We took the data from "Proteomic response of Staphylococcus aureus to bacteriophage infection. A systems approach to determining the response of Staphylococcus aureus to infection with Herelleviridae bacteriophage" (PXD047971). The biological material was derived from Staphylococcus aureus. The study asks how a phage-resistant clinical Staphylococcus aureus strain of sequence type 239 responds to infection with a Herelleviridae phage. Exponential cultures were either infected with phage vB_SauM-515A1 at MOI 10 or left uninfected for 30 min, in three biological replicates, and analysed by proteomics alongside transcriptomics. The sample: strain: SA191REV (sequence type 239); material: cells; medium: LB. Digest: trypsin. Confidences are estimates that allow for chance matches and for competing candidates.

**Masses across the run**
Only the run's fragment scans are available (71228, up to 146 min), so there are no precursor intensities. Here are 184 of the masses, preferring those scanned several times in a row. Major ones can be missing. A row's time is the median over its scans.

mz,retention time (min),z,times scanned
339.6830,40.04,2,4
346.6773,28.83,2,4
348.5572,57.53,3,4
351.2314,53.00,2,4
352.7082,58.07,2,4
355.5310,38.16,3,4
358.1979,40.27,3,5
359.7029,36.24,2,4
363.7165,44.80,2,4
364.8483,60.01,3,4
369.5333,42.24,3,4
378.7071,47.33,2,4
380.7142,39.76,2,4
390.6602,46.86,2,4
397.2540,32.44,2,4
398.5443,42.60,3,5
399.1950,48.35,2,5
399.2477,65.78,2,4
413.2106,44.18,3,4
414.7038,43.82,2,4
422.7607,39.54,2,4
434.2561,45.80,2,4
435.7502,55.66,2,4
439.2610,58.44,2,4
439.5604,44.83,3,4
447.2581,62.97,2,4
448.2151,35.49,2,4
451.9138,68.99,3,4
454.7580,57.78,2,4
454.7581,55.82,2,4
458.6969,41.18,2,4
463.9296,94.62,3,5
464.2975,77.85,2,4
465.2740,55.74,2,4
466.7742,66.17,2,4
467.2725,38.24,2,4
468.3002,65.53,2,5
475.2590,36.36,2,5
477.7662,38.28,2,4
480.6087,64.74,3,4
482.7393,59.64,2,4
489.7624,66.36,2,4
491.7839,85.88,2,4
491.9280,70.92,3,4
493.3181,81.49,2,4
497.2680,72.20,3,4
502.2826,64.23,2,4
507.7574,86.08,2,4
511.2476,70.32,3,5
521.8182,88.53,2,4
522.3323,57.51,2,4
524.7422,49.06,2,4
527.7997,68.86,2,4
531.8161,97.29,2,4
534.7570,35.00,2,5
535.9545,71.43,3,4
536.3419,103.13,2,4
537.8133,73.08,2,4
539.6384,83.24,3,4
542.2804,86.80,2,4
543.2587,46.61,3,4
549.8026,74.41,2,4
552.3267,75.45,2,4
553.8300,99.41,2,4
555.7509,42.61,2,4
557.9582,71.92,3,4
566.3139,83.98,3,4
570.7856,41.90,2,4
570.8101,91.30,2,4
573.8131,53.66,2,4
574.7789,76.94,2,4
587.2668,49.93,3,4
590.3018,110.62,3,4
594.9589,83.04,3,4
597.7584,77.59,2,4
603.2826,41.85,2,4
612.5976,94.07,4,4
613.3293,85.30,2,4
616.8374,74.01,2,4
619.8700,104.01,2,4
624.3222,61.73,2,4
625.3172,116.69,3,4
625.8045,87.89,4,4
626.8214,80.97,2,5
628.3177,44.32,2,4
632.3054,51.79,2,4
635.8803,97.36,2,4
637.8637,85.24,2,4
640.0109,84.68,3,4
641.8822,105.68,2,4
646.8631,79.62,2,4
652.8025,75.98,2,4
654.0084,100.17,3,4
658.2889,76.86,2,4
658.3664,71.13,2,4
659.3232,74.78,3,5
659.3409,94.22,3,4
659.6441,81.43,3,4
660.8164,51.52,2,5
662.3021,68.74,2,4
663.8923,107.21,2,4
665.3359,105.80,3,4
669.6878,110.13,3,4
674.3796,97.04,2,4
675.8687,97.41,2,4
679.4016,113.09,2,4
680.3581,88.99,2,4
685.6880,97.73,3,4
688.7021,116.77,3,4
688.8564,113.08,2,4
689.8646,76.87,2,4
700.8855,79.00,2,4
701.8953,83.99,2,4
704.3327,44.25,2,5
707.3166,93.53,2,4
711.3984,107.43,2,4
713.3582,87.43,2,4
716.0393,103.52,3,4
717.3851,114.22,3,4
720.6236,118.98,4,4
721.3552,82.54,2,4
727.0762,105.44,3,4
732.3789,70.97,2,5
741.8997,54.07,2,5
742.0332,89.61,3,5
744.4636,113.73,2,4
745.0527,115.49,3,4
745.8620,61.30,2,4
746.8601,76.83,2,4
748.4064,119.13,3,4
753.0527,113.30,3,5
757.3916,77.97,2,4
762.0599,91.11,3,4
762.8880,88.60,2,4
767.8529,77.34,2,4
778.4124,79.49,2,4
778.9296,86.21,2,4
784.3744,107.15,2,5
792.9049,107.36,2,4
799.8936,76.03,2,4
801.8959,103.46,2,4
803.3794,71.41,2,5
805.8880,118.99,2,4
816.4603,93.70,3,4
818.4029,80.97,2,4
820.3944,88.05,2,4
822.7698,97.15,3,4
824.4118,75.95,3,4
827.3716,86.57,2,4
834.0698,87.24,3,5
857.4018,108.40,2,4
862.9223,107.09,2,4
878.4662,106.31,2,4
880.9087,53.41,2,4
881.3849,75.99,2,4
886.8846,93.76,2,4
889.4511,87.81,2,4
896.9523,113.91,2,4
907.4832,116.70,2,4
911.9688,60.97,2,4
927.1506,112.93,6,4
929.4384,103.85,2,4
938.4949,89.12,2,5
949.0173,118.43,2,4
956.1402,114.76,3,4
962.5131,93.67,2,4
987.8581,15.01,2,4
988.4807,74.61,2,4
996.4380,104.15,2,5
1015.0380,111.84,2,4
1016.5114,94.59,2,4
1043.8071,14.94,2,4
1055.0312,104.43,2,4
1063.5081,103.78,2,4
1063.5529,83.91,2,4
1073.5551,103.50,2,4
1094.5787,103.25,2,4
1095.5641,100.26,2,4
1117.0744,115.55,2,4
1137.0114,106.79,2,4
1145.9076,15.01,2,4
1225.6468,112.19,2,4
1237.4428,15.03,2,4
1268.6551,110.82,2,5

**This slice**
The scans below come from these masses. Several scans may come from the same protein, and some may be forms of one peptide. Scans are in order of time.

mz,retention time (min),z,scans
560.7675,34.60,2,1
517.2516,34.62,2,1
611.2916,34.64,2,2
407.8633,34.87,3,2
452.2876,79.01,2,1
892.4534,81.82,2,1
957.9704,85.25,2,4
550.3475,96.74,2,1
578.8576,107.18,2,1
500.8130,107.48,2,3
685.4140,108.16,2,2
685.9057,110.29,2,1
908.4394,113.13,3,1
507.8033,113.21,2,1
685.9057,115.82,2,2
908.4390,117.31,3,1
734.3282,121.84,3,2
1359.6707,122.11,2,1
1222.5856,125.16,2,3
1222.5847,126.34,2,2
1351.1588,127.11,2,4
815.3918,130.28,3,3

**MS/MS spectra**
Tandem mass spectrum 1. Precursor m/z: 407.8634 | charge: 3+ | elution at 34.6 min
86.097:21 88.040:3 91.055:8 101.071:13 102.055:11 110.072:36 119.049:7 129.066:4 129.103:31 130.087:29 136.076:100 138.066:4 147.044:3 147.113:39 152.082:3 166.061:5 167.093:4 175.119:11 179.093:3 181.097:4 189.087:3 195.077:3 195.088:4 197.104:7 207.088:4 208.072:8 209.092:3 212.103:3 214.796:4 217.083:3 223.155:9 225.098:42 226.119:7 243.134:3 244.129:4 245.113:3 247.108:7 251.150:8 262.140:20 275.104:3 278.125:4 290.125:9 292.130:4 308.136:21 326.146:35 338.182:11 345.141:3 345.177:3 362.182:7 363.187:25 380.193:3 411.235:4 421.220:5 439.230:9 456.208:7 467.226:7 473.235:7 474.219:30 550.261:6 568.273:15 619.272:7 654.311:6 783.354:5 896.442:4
Putative peptide: TSHIEYQTDK [99%]
Protein: Elongation factor Tu (tuf, P64028)
Peak labels: immonium L/I (86.10) | immonium D (88.04) | immonium Q (101.07) | immonium E (102.06) | immonium H (110.07) | y1-H2O (129.10) | y1-NH3 (130.09) | immonium Y (136.08) | y1 (147.11) | b2 (189.09) | internal SH-CO (197.10) | internal SH-H2O (207.09) | internal TD (217.08) | internal HI-CO (223.16) | internal SH (225.10) | internal IE (243.13) | y2-H2O (244.13) | y2-NH3 (245.11) | internal HI (251.15) | y2 (262.14) | internal YQ (292.13) | b3-H2O (308.14) | b3 (326.15) | internal SHI (338.18) | internal QTD (345.14) | y3-H2O (345.18) | internal HIE-H2O (362.18) | y3 (363.19) | internal HIE (380.19) | a4 (411.24) | b4-H2O (421.22) | b4 (439.23) | internal SHIE (467.23) | y4-H2O (473.24) | y4-NH3 (474.22) | b5-H2O (550.26) | b5 (568.27) | y5 (654.31) | y6 (783.35) | y7 (896.44)

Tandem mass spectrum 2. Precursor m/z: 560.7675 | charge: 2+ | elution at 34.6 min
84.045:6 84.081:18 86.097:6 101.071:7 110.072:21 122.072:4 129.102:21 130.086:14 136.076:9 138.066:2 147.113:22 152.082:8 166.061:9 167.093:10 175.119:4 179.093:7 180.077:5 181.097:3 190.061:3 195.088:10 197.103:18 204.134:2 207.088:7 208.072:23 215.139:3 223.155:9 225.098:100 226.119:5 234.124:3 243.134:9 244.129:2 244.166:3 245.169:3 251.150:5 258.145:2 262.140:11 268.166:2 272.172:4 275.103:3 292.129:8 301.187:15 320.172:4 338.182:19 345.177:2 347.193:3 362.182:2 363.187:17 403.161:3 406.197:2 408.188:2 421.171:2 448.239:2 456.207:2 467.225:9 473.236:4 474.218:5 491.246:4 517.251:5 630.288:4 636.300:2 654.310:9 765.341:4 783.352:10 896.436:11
Compared with scan 1, this peptide measures about 101.05 Da lighter. The peaks in common include that scan's y1, y2, y3, y5, y6 and y7. Moved by the same mass: scan 1's b3 to 225.10 (b2 here), b4 to 338.18 (b3 here), b5 to 467.23 (b4 here).
Putative peptide: SHIEYQTDK [99%]
Protein: Elongation factor Tu (tuf, P64028)
Peak labels: immonium E-H2O (84.05) | immonium K-NH3 (84.08) | immonium L/I (86.10) | immonium Q (101.07) | immonium H (110.07) | y1-H2O (129.10) | y1-NH3 (130.09) | immonium Y (136.08) | y1 (147.11) | a2 (197.10) | b2-H2O (207.09) | internal IE-CO (215.14) | internal HI-CO (223.16) | b2 (225.10) | internal IE (243.13) | y2-H2O (244.13) | internal HI (251.15) | y2 (262.14) | internal YQ (292.13) | b3-H2O (320.17) | b3 (338.18) | y3-H2O (345.18) | y3 (363.19) | internal EYQ-H2O (403.16) | internal IEY (406.20) | internal EYQ (421.17) | b4 (467.23) | y4-H2O (473.24) | y4-NH3 (474.22) | y4 (491.25) | y8 2+ (517.25) | b5 (630.29) | y5-H2O (636.30) | y5 (654.31) | y6-H2O (765.34) | y6 (783.35) | y7 (896.44)

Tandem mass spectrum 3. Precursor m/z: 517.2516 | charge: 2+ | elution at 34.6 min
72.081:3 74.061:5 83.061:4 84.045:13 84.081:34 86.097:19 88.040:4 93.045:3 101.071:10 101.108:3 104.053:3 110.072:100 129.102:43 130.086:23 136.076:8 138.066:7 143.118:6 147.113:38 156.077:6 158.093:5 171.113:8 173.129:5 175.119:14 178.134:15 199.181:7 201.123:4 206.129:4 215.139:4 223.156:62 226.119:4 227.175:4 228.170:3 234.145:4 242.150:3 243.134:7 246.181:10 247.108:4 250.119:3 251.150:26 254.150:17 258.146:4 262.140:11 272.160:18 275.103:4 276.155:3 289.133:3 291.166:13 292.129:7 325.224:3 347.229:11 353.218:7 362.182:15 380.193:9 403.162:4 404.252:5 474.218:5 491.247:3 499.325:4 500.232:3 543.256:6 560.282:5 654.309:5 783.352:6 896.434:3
Compared with scan 2, the neutral mass is about 87.03 Da lighter. Shared peaks include scan 2's y1, y2, y4, y5, y6 and y7. Shifted by that mass: that scan's b3 to 251.15 (b2 here), b4 to 380.19 (b3 here), b5 to 543.26 (b4 here).
Putative peptide: HIEYQTDK [99%]
Protein: Elongation factor Tu (tuf, P64028)
Peak labels: immonium T (74.06) | immonium E-H2O (84.05) | immonium K-NH3 (84.08) | immonium L/I (86.10) | immonium D (88.04) | immonium Q (101.07) | immonium K (101.11) | immonium H (110.07) | y1-H2O (129.10) | y1-NH3 (130.09) | immonium Y (136.08) | y1 (147.11) | internal IE-CO (215.14) | a2 (223.16) | internal IE (243.13) | b2 (251.15) | y2 (262.14) | internal YQ (292.13) | b3-H2O (362.18) | b3 (380.19) | y4-NH3 (474.22) | y4 (491.25) | b4 (543.26) | y5 (654.31) | y6 (783.35) | y7 (896.43)

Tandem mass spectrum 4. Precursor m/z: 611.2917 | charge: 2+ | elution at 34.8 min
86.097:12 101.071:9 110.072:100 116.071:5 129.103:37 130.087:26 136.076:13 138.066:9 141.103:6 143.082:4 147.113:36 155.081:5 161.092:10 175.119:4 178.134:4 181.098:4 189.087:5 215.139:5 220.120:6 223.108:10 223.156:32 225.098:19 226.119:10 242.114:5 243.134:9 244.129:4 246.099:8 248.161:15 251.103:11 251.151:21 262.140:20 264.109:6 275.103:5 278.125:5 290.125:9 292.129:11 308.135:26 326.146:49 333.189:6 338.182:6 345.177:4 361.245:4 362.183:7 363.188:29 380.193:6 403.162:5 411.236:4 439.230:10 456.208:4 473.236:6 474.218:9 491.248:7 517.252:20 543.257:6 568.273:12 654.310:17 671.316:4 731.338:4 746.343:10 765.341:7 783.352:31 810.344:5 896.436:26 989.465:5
The same neutral mass as scan 1, in a different charge state and at about the same time. The peaks in common include that scan's b4, b5, y1, y2, y3, y5, y6 and y7.
Putative peptide: TSHIEYQTDK [99%]
Protein: Elongation factor Tu (tuf, P64028)
Peak labels: immonium L/I (86.10) | immonium Q (101.07) | immonium H (110.07) | y1-H2O (129.10) | y1-NH3 (130.09) | immonium Y (136.08) | y1 (147.11) | a2 (161.09) | b2 (189.09) | internal IE-CO (215.14) | internal HI-CO (223.16) | internal SH (225.10) | internal IE (243.13) | y2-H2O (244.13) | internal HI (251.15) | y2 (262.14) | internal YQ (292.13) | b3-H2O (308.14) | b3 (326.15) | internal SHI (338.18) | y3-H2O (345.18) | internal HIE-H2O (362.18) | y3 (363.19) | internal HIE (380.19) | a4 (411.24) | b4 (439.23) | y4-H2O (473.24) | y4-NH3 (474.22) | y4 (491.25) | y8 2+ (517.25) | internal HIEY (543.26) | b5 (568.27) | y5 (654.31) | b6 (731.34) | y6-H2O (765.34) | y6 (783.35) | y7 (896.44)

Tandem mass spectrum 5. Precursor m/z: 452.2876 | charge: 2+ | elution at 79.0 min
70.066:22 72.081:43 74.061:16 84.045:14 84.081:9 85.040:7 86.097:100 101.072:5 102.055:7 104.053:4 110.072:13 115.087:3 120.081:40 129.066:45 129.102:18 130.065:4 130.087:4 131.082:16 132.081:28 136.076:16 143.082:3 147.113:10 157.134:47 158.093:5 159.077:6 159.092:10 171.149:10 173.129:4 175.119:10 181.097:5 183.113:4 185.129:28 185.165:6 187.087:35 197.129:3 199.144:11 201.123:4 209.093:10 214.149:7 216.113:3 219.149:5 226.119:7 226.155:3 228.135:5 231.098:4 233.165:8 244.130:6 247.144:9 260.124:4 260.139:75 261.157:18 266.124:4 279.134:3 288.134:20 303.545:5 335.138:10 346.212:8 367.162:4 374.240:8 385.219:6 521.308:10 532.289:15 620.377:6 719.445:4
Putative peptide: ALVVFLNK [95%]
Protein: Elongation factor Tu (tuf, P64028)
Peak labels: immonium V (72.08) | immonium K-NH3 (84.08) | immonium L/I (86.10) | immonium F (120.08) | y1-H2O (129.10) | y1-NH3 (130.09) | y1 (147.11) | a2 (157.13) | b2 (185.13) | y2-NH3 (244.13) | y2 (261.16) | internal VVF (346.21) | y3 (374.24) | y4 (521.31) | y5 (620.38) | y6 (719.45)

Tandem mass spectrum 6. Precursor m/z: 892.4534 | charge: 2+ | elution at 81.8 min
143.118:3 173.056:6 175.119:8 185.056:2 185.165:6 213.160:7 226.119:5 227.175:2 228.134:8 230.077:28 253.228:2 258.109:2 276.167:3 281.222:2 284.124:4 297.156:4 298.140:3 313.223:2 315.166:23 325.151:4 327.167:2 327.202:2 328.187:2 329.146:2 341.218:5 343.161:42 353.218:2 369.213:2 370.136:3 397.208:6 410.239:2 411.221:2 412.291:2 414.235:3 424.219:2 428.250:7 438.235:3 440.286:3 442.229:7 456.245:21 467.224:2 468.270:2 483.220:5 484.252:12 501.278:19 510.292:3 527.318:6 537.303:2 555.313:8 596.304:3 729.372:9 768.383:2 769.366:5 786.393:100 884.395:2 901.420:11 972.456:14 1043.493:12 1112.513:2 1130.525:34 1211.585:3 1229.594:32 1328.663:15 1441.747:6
Putative peptide: DGGILVVSAADGPMPQTR [99%]
Protein: Elongation factor Tu (tuf, P64028)
Peak labels: b2 (173.06) | y1 (175.12) | internal LV-CO (185.17) | internal LV (213.16) | internal PQ (226.12) | internal IL (227.18) | internal GGI (228.13) | b3 (230.08) | internal AAD (258.11) | y2 (276.17) | a4 (315.17) | b4-H2O (325.15) | internal PQT (327.17) | internal GGIL (341.22) | b4 (343.16) | a5 (428.25) | b5-H2O (438.24) | b5 (456.25) | y4-NH3 (484.25) | y4 (501.28) | a6 (527.32) | b6-H2O (537.30) | b6 (555.31) | y6 (729.37) | y7-H2O (768.38) | y7-NH3 (769.37) | y7 (786.39) | y8-NH3 (884.40) | y8 (901.42) | y9 (972.46) | y10 (1043.49) | y11-H2O (1112.51) | y11 (1130.53) | y12-H2O (1211.59) | y12 (1229.59) | y13 (1328.66) | y14 (1441.75)

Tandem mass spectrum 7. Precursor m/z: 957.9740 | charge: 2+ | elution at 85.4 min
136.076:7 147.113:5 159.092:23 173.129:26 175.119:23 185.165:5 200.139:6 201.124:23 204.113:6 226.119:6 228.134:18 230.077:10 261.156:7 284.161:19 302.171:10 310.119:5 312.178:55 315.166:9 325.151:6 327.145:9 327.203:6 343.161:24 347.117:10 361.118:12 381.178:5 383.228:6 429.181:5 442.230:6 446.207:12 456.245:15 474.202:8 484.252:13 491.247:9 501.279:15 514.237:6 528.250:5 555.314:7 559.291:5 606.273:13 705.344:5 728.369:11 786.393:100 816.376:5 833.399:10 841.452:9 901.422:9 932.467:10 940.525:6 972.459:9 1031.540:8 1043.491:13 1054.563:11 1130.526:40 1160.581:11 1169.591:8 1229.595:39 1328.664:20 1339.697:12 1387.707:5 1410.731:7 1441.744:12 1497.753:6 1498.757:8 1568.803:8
Relative to scan 6, this peptide measures about 131.04 Da heavier. The peaks in common include that scan's y7, y8, y9, y10, y11, y12, y13 and y14. Moved by the same mass: scan 6's b3 to 361.12 (b4 here), b4 to 474.20 (b5 here).
Putative peptide: MDGGILVVSAADGPMPQTR [99%]
Protein: Elongation factor Tu (tuf, P64028)
Peak labels: y1 (175.12) | internal GGI (228.13) | internal DGG (230.08) | internal DGGI (343.16) | b4 (361.12) | a5 (446.21) | b5 (474.20) | y4-NH3 (484.25) | y4 (501.28) | y7 (786.39) | y8 (901.42) | y9 (972.46) | y10 (1043.49) | y11 (1130.53) | y12 (1229.60) | y13 (1328.66) | y14 (1441.74)

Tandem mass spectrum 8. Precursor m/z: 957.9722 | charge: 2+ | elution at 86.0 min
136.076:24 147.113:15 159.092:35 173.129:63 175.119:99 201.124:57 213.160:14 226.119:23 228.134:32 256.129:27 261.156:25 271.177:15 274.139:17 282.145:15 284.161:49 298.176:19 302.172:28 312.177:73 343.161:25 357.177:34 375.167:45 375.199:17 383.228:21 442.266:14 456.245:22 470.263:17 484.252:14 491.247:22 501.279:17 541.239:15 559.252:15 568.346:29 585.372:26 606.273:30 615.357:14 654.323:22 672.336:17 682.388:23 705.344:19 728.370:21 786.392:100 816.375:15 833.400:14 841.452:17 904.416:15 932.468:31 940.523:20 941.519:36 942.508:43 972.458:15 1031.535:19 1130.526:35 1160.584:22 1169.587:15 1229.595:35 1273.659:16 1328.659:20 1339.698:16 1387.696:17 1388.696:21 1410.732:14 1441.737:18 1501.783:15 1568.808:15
Same precursor as scan 7. Shared peaks include that scan's y1, y4, y7, y9, y11, y12, y13 and y14.
Putative peptide: MDGGILVVSAADGPMPQTR [90%]
Protein: Elongation factor Tu (tuf, P64028)
Peak labels: y1 (175.12) | internal GGI (228.13) | internal DGGI (343.16) | y4-NH3 (484.25) | y4 (501.28) | y7 (786.39) | y9 (972.46) | y11 (1130.53) | y12 (1229.60) | y13 (1328.66) | y14 (1441.74)

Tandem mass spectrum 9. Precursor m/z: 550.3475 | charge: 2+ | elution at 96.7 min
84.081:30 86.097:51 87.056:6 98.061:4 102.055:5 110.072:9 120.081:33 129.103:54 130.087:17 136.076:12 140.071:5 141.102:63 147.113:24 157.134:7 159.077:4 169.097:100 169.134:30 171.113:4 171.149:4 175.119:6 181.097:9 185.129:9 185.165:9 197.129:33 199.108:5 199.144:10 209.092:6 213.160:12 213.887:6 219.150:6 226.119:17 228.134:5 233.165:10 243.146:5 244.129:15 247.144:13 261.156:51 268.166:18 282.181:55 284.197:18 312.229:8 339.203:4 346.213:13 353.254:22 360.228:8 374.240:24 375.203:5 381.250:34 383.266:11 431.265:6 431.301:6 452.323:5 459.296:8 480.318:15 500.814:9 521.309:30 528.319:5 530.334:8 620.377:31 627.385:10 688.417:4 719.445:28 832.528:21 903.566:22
Against scan 5, the neutral mass is about 196.12 Da heavier. Shared peaks include that scan's y1, y2, y3, y4, y5 and y6. Moved by the same mass: that scan's b2 to 381.25 (b4 here).
Putative peptide: VPALVVFLNK [99%]
Protein: Elongation factor Tu (tuf, P64028)
Peak labels: immonium K-NH3 (84.08) | immonium L/I (86.10) | immonium N (87.06) | immonium F (120.08) | y1-H2O (129.10) | y1-NH3 (130.09) | internal PA-CO (141.10) | y1 (147.11) | internal AL-CO (157.13) | internal PA (169.10) | a2 (169.13) | internal VV-CO (171.15) | internal AL (185.13) | internal LV-CO (185.17) | b2 (197.13) | internal VV (199.14) | internal LV (213.16) | internal VF-CO (219.15) | internal LN (228.13) | y2-H2O (243.15) | y2-NH3 (244.13) | internal VF (247.14) | y2 (261.16) | b3 (268.17) | internal PAL (282.18) | internal ALV (284.20) | internal LVV (312.23) | internal VVF (346.21) | a4 (353.25) | y6 2+ (360.23) | y3 (374.24) | internal FLN (375.20) | b4 (381.25) | internal ALVV (383.27) | a5 (452.32) | internal LVVF (459.30) | b5 (480.32) | y9 2+ (500.81) | y4 (521.31) | y5 (620.38) | internal PALVVF (627.39) | y6 (719.45) | y7 (832.53) | y8 (903.57)

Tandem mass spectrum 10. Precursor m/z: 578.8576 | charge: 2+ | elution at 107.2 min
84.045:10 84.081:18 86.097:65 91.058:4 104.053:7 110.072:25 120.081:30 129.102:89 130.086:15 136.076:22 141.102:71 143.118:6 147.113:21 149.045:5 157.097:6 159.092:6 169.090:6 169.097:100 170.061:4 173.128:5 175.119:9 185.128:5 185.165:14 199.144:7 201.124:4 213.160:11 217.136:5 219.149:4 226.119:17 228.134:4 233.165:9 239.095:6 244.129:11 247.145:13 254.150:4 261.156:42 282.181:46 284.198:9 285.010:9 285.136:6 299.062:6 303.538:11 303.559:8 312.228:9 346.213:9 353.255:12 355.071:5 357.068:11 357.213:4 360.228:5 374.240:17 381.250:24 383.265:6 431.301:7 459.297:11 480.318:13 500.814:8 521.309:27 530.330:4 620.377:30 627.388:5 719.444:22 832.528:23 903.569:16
Against scan 9, this peptide measures about 57.02 Da heavier. Shared peaks include scan 9's y3, y4, y5, y6, y6 2+, y7, y8 and y9 2+. Moved by the same mass: scan 9's b2 to 254.15 (b3 here).
Putative peptide: GVPALVVFLNK [99%]
Protein: Elongation factor Tu (tuf, P64028)
Peak labels: immonium K-NH3 (84.08) | immonium L/I (86.10) | immonium F (120.08) | a2 (129.10) | y1-NH3 (130.09) | internal PA-CO (141.10) | y1 (147.11) | b2 (157.10) | internal PA (169.10) | internal AL (185.13) | internal LV-CO (185.17) | internal VV (199.14) | internal LV (213.16) | internal VF-CO (219.15) | internal LN (228.13) | y2-NH3 (244.13) | internal VF (247.15) | b3 (254.15) | y2 (261.16) | internal PAL (282.18) | internal ALV (284.20) | internal LVV (312.23) | internal VVF (346.21) | y3-NH3 (357.21) | y6 2+ (360.23) | y3 (374.24) | internal VPAL (381.25) | internal ALVV (383.27) | internal LVVF (459.30) | internal PALVV (480.32) | y9 2+ (500.81) | y4 (521.31) | y5 (620.38) | internal PALVVF (627.39) | y6 (719.44) | y7 (832.53) | y8 (903.57)

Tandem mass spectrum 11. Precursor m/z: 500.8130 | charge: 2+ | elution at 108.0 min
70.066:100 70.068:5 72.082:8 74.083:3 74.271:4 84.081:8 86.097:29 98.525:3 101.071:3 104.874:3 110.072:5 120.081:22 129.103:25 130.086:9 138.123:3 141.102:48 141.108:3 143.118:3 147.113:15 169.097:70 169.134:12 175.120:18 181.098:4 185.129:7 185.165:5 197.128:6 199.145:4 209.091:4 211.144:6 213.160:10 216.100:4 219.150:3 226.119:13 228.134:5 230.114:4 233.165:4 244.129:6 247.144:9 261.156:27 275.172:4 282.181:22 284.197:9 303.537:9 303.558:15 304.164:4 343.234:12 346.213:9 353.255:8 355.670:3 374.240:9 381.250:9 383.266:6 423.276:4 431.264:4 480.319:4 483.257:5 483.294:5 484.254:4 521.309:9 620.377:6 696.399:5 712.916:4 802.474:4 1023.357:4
Compared with scan 5, the neutral mass is about 97.05 Da heavier. The peaks in common include that scan's y1, y2, y3, y4 and y5. Shifted by that mass: that scan's b2 to 282.18 (b3 here).
Putative peptide: PALVVFLNK [99%]
Protein: Elongation factor Tu (tuf, P64028)
Peak labels: immonium P (70.07) | immonium V (72.08) | immonium K-NH3 (84.08) | immonium L/I (86.10) | immonium F (120.08) | y1-H2O (129.10) | y1-NH3 (130.09) | a2 (141.10) | y1 (147.11) | b2 (169.10) | internal AL (185.13) | internal LV-CO (185.17) | internal VV (199.15) | internal LV (213.16) | internal VF-CO (219.15) | internal LN (228.13) | y2-NH3 (244.13) | internal VF (247.14) | y2 (261.16) | b3 (282.18) | internal ALV (284.20) | internal VVF (346.21) | a4 (353.26) | y3 (374.24) | b4 (381.25) | internal ALVV (383.27) | b5 (480.32) | y4 (521.31) | y5 (620.38)

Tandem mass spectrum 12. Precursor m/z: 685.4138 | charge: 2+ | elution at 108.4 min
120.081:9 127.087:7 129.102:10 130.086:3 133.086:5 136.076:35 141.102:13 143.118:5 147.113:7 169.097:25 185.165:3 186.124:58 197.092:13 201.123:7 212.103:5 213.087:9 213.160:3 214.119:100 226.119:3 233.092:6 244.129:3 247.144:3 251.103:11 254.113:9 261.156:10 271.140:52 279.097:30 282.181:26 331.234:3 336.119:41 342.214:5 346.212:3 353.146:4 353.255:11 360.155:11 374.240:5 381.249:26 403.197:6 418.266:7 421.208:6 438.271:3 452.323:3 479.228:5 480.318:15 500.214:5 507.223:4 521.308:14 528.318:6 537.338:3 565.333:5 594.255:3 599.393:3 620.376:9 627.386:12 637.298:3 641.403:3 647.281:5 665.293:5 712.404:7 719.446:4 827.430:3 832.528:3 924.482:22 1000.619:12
Compared with scan 10, the neutral mass is about 213.11 Da heavier. The peaks in common include that scan's y1, y2, y3, y4, y5, y6 and y7.
Putative peptide: NVGVPALVVFLNK [99%]
Protein: Elongation factor Tu (tuf, P64028)
Peak labels: immonium F (120.08) | y1-H2O (129.10) | y1-NH3 (130.09) | internal PA-CO (141.10) | y1 (147.11) | internal PA (169.10) | internal LV-CO (185.17) | a2 (186.12) | b2-NH3 (197.09) | internal LV (213.16) | b2 (214.12) | y2-NH3 (244.13) | internal VF (247.14) | b3-NH3 (254.11) | y2 (261.16) | b3 (271.14) | internal PAL (282.18) | internal VVF (346.21) | y3 (374.24) | internal VPAL (381.25) | internal PALVV (480.32) | y4 (521.31) | y5 (620.38) | internal PALVVF (627.39) | y6 (719.45) | y7 (832.53) | y9 (1000.62)

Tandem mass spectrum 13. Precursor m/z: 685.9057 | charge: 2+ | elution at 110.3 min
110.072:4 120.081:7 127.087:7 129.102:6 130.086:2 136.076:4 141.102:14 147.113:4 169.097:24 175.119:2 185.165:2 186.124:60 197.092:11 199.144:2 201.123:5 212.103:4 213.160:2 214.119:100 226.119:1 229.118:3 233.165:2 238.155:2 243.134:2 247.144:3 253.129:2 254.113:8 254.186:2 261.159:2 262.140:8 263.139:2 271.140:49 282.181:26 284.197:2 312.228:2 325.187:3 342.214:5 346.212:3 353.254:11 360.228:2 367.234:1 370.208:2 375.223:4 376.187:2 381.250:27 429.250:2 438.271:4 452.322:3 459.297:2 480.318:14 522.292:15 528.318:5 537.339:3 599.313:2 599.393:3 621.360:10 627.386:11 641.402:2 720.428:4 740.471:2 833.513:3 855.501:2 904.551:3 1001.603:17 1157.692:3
Relative to scan 12, this peptide measures about 0.98 Da heavier. The peaks in common include scan 12's b2, b3 and y1. Moved by the same mass: that scan's y2 to 262.14, y3 to 375.22, y4 to 522.29, y5 to 621.36, y6 to 720.43.
Putative peptide: NVGVPALVVFLN(deam)K [99%]
Protein: Elongation factor Tu (tuf, P64028)
Peak labels: immonium F (120.08) | y1-H2O (129.10) | y1-NH3 (130.09) | internal PA-CO (141.10) | y1 (147.11) | internal PA (169.10) | internal LV-CO (185.17) | a2 (186.12) | b2-NH3 (197.09) | internal VV (199.14) | internal LN(deam)-CO (201.12) | internal LV (213.16) | b2 (214.12) | internal LN(deam) (229.12) | internal FL-CO (233.17) | internal VF (247.14) | b3-H2O (253.13) | b3-NH3 (254.11) | internal FL (261.16) | y2 (262.14) | b3 (271.14) | internal PAL (282.18) | internal ALV (284.20) | internal LVV (312.23) | internal GVPA (325.19) | a4 (342.21) | internal VVF (346.21) | internal VFL (360.23) | b4 (370.21) | y3 (375.22) | internal FLN(deam) (376.19) | internal VPAL (381.25) | internal LVVF (459.30) | internal PALVV (480.32) | y4 (522.29) | y5 (621.36) | internal PALVVF (627.39) | y6 (720.43) | y7 (833.51) | y8 (904.55) | y9 (1001.60) | y11 (1157.69)

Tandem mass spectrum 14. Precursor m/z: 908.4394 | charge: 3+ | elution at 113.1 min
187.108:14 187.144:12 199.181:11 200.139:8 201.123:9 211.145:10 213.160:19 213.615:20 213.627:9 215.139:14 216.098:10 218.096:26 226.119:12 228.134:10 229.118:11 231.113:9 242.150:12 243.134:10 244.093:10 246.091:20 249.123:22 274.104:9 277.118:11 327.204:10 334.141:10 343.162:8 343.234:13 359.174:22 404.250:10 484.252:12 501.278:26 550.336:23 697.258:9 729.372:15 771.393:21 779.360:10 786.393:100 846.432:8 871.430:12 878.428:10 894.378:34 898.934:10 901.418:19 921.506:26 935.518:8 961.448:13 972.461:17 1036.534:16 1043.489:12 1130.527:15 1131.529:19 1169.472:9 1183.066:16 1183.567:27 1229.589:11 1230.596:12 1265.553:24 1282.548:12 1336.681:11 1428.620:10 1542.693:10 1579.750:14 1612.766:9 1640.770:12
Putative peptide: NMITGAAQMDGGILVVSAADGPMPQTR plus a sodium ion in place of a proton (+21.982 Da), site not determined [40%]; other [60%]
Protein: Elongation factor Tu (tuf, P64028), if the peptide is right
Peak labels: a2 (218.10) | internal GGI (228.13) | internal ADG (244.09) | b2 (246.09) | b3 (359.17) | y4-NH3 (484.25) | y4 (501.28) | y6 (729.37) | y7 (786.39) | y8 (901.42) | y9 (972.46) | y10 (1043.49) | y11 (1130.53) | y11 isotope (1131.53) | b12 (1169.47) | y24 2+ (1183.07) | y24 2+ isotope (1183.57) | y12 (1229.59) | y25-H2O 2+ (1230.60) | b13 (1282.55)

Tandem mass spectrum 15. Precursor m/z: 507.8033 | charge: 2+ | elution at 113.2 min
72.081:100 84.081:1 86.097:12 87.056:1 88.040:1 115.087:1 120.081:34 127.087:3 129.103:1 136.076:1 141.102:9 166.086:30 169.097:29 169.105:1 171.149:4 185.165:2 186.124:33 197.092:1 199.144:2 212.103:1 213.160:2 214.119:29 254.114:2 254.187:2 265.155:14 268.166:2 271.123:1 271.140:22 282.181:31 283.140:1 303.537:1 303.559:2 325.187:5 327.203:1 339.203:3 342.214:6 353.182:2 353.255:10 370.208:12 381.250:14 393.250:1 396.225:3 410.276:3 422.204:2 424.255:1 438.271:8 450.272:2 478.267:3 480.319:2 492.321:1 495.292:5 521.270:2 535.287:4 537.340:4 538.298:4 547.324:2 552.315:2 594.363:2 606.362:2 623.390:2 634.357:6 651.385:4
Against scan 12, the neutral mass is about 355.22 Da lighter. Shared peaks include that scan's b2 and b3. Moved by the same mass: scan 12's y4 to 166.09 (y1 here), y5 to 265.16 (y2 here).
Putative peptide: NVGVPALVVF [99%]
Protein: Elongation factor Tu (tuf, P64028)
Peak labels: immonium V (72.08) | immonium L/I (86.10) | a1 (87.06) | immonium F (120.08) | internal PA-CO (141.10) | y1 (166.09) | internal PA (169.10) | internal VV-CO (171.15) | internal LV-CO (185.17) | a2 (186.12) | b2-NH3 (197.09) | internal VV (199.14) | internal LV (213.16) | b2 (214.12) | b3-NH3 (254.11) | y2 (265.16) | internal VPA (268.17) | b3 (271.14) | internal PAL (282.18) | internal GVPA (325.19) | a4 (342.21) | b4-NH3 (353.18) | b4 (370.21) | internal VPAL (381.25) | internal PALVV (480.32) | b6-NH3 (521.27) | b6 (538.30) | a7 (623.39) | b7-NH3 (634.36) | b7 (651.39)

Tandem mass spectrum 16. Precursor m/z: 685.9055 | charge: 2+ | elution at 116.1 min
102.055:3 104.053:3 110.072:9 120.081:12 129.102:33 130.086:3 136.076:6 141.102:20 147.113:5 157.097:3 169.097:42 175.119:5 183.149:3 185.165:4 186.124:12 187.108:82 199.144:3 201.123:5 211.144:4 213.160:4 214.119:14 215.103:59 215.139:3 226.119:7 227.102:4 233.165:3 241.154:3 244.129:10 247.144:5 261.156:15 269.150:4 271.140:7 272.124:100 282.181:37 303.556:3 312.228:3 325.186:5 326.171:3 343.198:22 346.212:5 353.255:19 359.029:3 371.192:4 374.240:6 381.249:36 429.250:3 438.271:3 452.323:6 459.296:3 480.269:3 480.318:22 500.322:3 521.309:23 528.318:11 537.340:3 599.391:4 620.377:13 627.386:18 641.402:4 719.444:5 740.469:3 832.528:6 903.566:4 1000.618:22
Against scan 12, the neutral mass is about 0.98 Da heavier. The peaks in common include that scan's y1, y2, y3, y4, y5, y6, y7 and y9. Moved by the same mass: that scan's b2 to 215.10, b3 to 272.12.
Putative peptide: N(deam)VGVPALVVFLNK [98%]
Protein: Elongation factor Tu (tuf, P64028)
Peak labels: immonium F (120.08) | y1-H2O (129.10) | y1-NH3 (130.09) | internal PA-CO (141.10) | y1 (147.11) | internal VG (157.10) | internal PA (169.10) | internal LV-CO (185.17) | a2 (187.11) | internal VV (199.14) | internal LV (213.16) | b2 (215.10) | a3 (244.13) | internal VF (247.14) | y2 (261.16) | b3 (272.12) | internal PAL (282.18) | internal LVV (312.23) | internal GVPA (325.19) | a4 (343.20) | internal VVF (346.21) | b4 (371.19) | y3 (374.24) | internal VPAL (381.25) | internal LVVF (459.30) | internal PALVV (480.32) | y4 (521.31) | y5 (620.38) | internal PALVVF (627.39) | y6 (719.44) | y7 (832.53) | y8 (903.57) | y9 (1000.62)

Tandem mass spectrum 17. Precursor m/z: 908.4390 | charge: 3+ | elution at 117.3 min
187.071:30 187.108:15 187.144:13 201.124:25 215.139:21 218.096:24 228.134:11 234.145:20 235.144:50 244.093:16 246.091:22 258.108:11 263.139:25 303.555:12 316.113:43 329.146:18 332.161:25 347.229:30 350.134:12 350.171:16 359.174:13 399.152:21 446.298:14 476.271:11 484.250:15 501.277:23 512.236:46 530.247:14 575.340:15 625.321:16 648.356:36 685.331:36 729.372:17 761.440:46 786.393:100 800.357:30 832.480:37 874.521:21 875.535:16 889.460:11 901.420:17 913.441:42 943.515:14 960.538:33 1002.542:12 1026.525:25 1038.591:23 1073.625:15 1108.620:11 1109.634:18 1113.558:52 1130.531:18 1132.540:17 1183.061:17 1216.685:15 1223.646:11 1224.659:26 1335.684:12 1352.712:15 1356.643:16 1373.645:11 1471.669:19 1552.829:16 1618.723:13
Putative peptide: NMITGAAQMDGGILVVSAADGPMPQTR with a sodium ion in place of a proton (+21.982 Da) (unlocalised) [40%]; other [60%]
Protein: Elongation factor Tu (tuf, P64028), if the peptide is right
Peak labels: a2 (218.10) | b2 (246.09) | b3 (359.17) | y4-NH3 (484.25) | y4 (501.28) | y6 (729.37) | y7 (786.39) | y8 (901.42) | y11 (1130.53) | y23 2+ (1132.54) | y24 2+ (1183.06)

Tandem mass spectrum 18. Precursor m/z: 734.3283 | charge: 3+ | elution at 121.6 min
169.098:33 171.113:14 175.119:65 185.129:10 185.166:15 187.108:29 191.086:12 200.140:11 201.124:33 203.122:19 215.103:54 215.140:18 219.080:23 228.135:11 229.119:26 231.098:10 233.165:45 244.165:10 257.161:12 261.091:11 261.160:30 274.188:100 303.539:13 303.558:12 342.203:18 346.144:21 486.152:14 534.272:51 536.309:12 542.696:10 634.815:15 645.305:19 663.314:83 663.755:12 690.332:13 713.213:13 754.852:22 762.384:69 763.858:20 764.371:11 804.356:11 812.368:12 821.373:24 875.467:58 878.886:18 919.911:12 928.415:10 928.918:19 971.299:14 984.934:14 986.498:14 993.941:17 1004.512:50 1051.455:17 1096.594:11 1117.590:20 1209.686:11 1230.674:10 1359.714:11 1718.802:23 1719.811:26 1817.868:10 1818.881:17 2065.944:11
Putative peptide: VDMVDDEELLELVEMEVR, carrying a calcium ion in place of two protons (+37.947 Da) at an undetermined site [90%]
Protein: Elongation factor Tu (tuf, P64028)
Peak labels: y1 (175.12) | a2 (187.11) | internal VE-CO (201.12) | b2 (215.10) | internal VE (229.12) | y2-NH3 (257.16) | internal EM (261.09) | y2 (274.19) | internal ELV (342.20) | b3 (346.14) | y4 (534.27) | y5-H2O (645.31) | y5 (663.31) | y12-H2O 2+ (754.85) | y6 (762.38) | y12 2+ (763.86) | y13-H2O 2+ (812.37) | y13 2+ (821.37) | y7 (875.47) | y14 2+ (878.89) | y15-NH3 2+ (919.91) | y15 2+ (928.42) | y15 2+ isotope (928.92) | b8 (971.30) | y16-H2O 2+ (984.93) | y8-H2O (986.50) | y16 2+ (993.94) | y8 (1004.51) | y17 2+ (1051.46) | y9 (1117.59) | y10 (1230.67) | y11 (1359.71)

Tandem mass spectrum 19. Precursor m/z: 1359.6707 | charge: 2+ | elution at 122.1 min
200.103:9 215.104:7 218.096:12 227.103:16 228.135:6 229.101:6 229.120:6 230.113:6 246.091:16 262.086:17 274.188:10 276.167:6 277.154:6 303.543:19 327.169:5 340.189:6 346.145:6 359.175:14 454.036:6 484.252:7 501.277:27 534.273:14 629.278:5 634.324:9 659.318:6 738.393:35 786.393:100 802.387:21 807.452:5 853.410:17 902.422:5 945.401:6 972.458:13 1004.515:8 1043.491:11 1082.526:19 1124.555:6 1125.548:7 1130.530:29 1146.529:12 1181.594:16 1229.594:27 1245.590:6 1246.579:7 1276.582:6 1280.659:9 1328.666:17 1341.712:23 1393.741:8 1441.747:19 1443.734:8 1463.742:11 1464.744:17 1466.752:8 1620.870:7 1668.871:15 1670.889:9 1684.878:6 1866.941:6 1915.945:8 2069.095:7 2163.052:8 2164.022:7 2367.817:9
Putative peptide: NMITGAAQM(ox)DGGILVVSAADGPMPQTR via the M+1 peak [90%]
Protein: Elongation factor Tu (tuf, P64028)
Peak labels: internal AQ (200.10) | a2 (218.10) | internal GGI (228.14) | internal PM (229.10) | internal QT (230.11) | b2 (246.09) | y2 (276.17) | internal PQT (327.17) | b3 (359.18) | y4-NH3 (484.25) | y4 (501.28) | b7 (659.32) | y7 (786.39) | y9 (972.46) | y10 (1043.49) | y11 (1130.53) | y12 (1229.59) | y13 (1328.67) | y14 (1441.75) | y17 (1668.87) | y19-CH4SO (1866.94)

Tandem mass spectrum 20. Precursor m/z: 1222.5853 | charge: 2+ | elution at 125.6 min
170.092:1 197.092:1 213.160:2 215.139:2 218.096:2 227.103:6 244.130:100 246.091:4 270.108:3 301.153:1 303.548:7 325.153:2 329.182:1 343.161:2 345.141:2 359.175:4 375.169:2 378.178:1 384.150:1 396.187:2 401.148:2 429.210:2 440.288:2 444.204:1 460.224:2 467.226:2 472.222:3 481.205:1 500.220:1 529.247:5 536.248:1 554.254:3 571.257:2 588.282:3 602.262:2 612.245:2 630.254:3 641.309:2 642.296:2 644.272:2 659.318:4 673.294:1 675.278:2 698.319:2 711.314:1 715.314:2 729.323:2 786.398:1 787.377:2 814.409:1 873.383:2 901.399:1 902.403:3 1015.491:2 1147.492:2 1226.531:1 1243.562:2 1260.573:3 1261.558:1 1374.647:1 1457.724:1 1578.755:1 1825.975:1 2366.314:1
Putative peptide: NMITGAAQMDGGILVVSAADGPMPQ [99%]
Protein: Elongation factor Tu (tuf, P64028)
Peak labels: internal LV (213.16) | internal IT (215.14) | a2 (218.10) | y2-NH3 (227.10) | y2 (244.13) | b2 (246.09) | internal DGP (270.11) | internal TGAA (301.15) | internal VSAA (329.18) | internal DGGI (343.16) | internal SAAD (345.14) | b3 (359.18) | y3 (375.17) | internal DGPM (401.15) | b4 (460.22) | y4 (472.22) | b5-NH3 (500.22) | y5 (529.25) | b6-NH3 (571.26) | b6 (588.28) | b7-H2O (641.31) | b7-NH3 (642.30) | y6 (644.27) | b7 (659.32) | y7 (715.31) | b8 (787.38) | y9 (873.38) | b9-NH3 (901.40) | b12 (1147.49) | b13 (1260.57)

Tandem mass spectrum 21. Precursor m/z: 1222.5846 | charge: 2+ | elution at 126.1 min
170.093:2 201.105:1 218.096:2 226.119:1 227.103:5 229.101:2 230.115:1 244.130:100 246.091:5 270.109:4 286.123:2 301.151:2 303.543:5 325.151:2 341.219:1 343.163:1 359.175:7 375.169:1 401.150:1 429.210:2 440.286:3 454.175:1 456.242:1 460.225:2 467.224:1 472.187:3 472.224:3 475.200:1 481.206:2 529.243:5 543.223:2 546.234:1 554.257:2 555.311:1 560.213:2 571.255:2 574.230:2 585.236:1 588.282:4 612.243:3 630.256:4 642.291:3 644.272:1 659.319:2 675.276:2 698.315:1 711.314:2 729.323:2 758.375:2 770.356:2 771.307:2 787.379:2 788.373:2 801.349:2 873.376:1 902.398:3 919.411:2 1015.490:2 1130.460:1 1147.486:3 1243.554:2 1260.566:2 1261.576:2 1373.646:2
The same precursor as scan 20 and at about the same time. Shared peaks include scan 20's b12, b13, y2, y3, y4, y5, y6 and y9.
Putative peptide: NMITGAAQMDGGILVVSAADGPMPQ [99%]
Protein: Elongation factor Tu (tuf, P64028)
Peak labels: internal PM-CO (201.11) | a2 (218.10) | y2-H2O (226.12) | y2-NH3 (227.10) | internal PM (229.10) | internal TGA (230.12) | y2 (244.13) | b2 (246.09) | internal DGP (270.11) | internal GPM (286.12) | internal TGAA (301.15) | internal GGIL (341.22) | internal DGGI (343.16) | b3 (359.18) | y3 (375.17) | internal DGPM (401.15) | b4 (460.23) | y4 (472.22) | y5 (529.24) | b6-NH3 (571.26) | b6 (588.28) | b7-NH3 (642.29) | y6 (644.27) | b7 (659.32) | b8-NH3 (770.36) | b8 (787.38) | y9 (873.38) | b12-NH3 (1130.46) | b12 (1147.49) | b13-NH3 (1243.55) | b13 (1260.57) | b13 isotope (1261.58) | b14 (1373.65)

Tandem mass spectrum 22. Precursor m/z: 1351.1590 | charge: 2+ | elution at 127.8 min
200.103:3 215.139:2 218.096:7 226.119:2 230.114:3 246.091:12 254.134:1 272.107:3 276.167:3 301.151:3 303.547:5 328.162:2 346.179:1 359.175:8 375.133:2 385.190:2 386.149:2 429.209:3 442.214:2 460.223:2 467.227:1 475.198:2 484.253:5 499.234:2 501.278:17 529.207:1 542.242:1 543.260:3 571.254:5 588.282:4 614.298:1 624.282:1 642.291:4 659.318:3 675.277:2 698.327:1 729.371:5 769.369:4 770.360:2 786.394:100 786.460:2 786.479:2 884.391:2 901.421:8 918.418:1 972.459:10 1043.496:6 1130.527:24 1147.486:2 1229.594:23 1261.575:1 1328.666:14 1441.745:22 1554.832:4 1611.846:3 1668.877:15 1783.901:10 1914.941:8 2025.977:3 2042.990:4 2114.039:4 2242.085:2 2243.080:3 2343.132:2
Relative to scan 20, this peptide measures about 257.15 Da heavier. Recurring here: scan 20's b2, b3, b4, b6, b7 and b12. Shifted by that mass: that scan's y2 to 501.28 (y4 here), y4 to 729.37 (y6 here), y5 to 786.39 (y7 here), y6 to 901.42 (y8 here), y7 to 972.46 (y9 here).
Putative peptide: NMITGAAQMDGGILVVSAADGPMPQTR [99%]
Protein: Elongation factor Tu (tuf, P64028)
Peak labels: internal AQ (200.10) | internal IT (215.14) | a2 (218.10) | internal PQ (226.12) | internal QT (230.11) | b2 (246.09) | y2 (276.17) | internal TGAA (301.15) | internal GAAQ (328.16) | internal MIT (346.18) | b3 (359.18) | internal QMD (375.13) | b4-H2O (442.21) | b4 (460.22) | y4-NH3 (484.25) | b5-H2O (499.23) | y4 (501.28) | b6-NH3 (571.25) | b6 (588.28) | b7-NH3 (642.29) | b7 (659.32) | y6 (729.37) | b8-H2O (769.37) | y7 (786.39) | y8-NH3 (884.39) | y8 (901.42) | b9 (918.42) | y9 (972.46) | y10 (1043.50) | y11 (1130.53) | b12 (1147.49) | y12 (1229.59) | y13 (1328.67) | y14 (1441.75) | y15 (1554.83) | y16 (1611.85) | y17 (1668.88) | y18 (1783.90) | y19 (1914.94) | y20-NH3 (2025.98) | y20 (2042.99) | y21 (2114.04) | y23 (2242.09) | y23 isotope (2243.08) | y24 (2343.13)

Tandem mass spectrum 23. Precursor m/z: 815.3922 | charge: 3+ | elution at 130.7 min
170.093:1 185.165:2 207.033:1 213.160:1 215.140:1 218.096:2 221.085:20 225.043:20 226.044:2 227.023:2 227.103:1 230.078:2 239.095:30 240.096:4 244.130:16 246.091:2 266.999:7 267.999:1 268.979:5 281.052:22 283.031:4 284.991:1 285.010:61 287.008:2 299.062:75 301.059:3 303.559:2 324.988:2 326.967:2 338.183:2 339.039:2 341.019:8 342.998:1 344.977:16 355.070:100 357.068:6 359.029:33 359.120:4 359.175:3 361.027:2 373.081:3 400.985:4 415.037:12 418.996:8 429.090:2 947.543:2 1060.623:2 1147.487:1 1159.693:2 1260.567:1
Same neutral mass as scan 21, in a different charge state, but 5 min later. The peaks in common include scan 21's b2, b3, b12, b13 and y2.
Putative peptide: NMITGAAQMDGGILVVSAADGPMPQ [60%]; other [40%]
Protein: Elongation factor Tu (tuf, P64028), if the peptide is right
Peak labels: a2 (218.10) | y2-NH3 (227.10) | y2 (244.13) | b2 (246.09) | b3 (359.18) | b12 (1147.49) | b13 (1260.57)

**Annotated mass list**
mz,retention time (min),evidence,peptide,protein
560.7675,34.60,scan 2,SHIEYQTDK,tuf
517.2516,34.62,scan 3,HIEYQTDK,tuf
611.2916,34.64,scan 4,TSHIEYQTDK,tuf
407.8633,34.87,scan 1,TSHIEYQTDK,tuf
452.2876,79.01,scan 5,ALVVFLNK,tuf
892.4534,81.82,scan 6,DGGILVVSAADGPMPQTR,tuf
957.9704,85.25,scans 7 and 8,MDGGILVVSAADGPMPQTR,tuf
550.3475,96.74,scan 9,VPALVVFLNK,tuf
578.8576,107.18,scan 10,GVPALVVFLNK,tuf
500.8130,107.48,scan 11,PALVVFLNK,tuf
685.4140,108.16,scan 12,NVGVPALVVFLNK,tuf
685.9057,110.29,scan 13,NVGVPALVVFLN(deam)K,tuf
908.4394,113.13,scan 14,"NMITGAAQMDGGILVVSAADGPMPQTR plus a sodium ion in place of a proton (+21.982 Da), site not determined (only a guess)","tuf, if the peptide is right"
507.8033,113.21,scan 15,NVGVPALVVF,tuf
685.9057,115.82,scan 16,N(deam)VGVPALVVFLNK,tuf
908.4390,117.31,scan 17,NMITGAAQMDGGILVVSAADGPMPQTR with a sodium ion in place of a proton (+21.982 Da); the site is not settled (only a guess),"tuf, if the peptide is right"
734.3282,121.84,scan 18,"VDMVDDEELLELVEMEVR, carrying a calcium ion in place of two protons (+37.947 Da) at an undetermined site",tuf
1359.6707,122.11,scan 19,NMITGAAQM(ox)DGGILVVSAADGPMPQTR via the M+1 peak,tuf
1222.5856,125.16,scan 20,NMITGAAQMDGGILVVSAADGPMPQ,tuf
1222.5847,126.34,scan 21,NMITGAAQMDGGILVVSAADGPMPQ,tuf
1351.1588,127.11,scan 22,NMITGAAQMDGGILVVSAADGPMPQTR,tuf
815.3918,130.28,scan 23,NMITGAAQMDGGILVVSAADGPMPQ (uncertain),"tuf, if the peptide is right"

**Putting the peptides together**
- Scans 1, 2, 3, 4, 5, 6, 7, 8, 9, 10, 11, 12, 13, 15, 16, 18, 19, 20, 21 and 22: 14 peptides of Elongation factor Tu (tuf, P64028). These scans cover residues 65-74, 91-117 and 125-155 of its 394 residues. Scans 14, 17 and 23 may belong here too.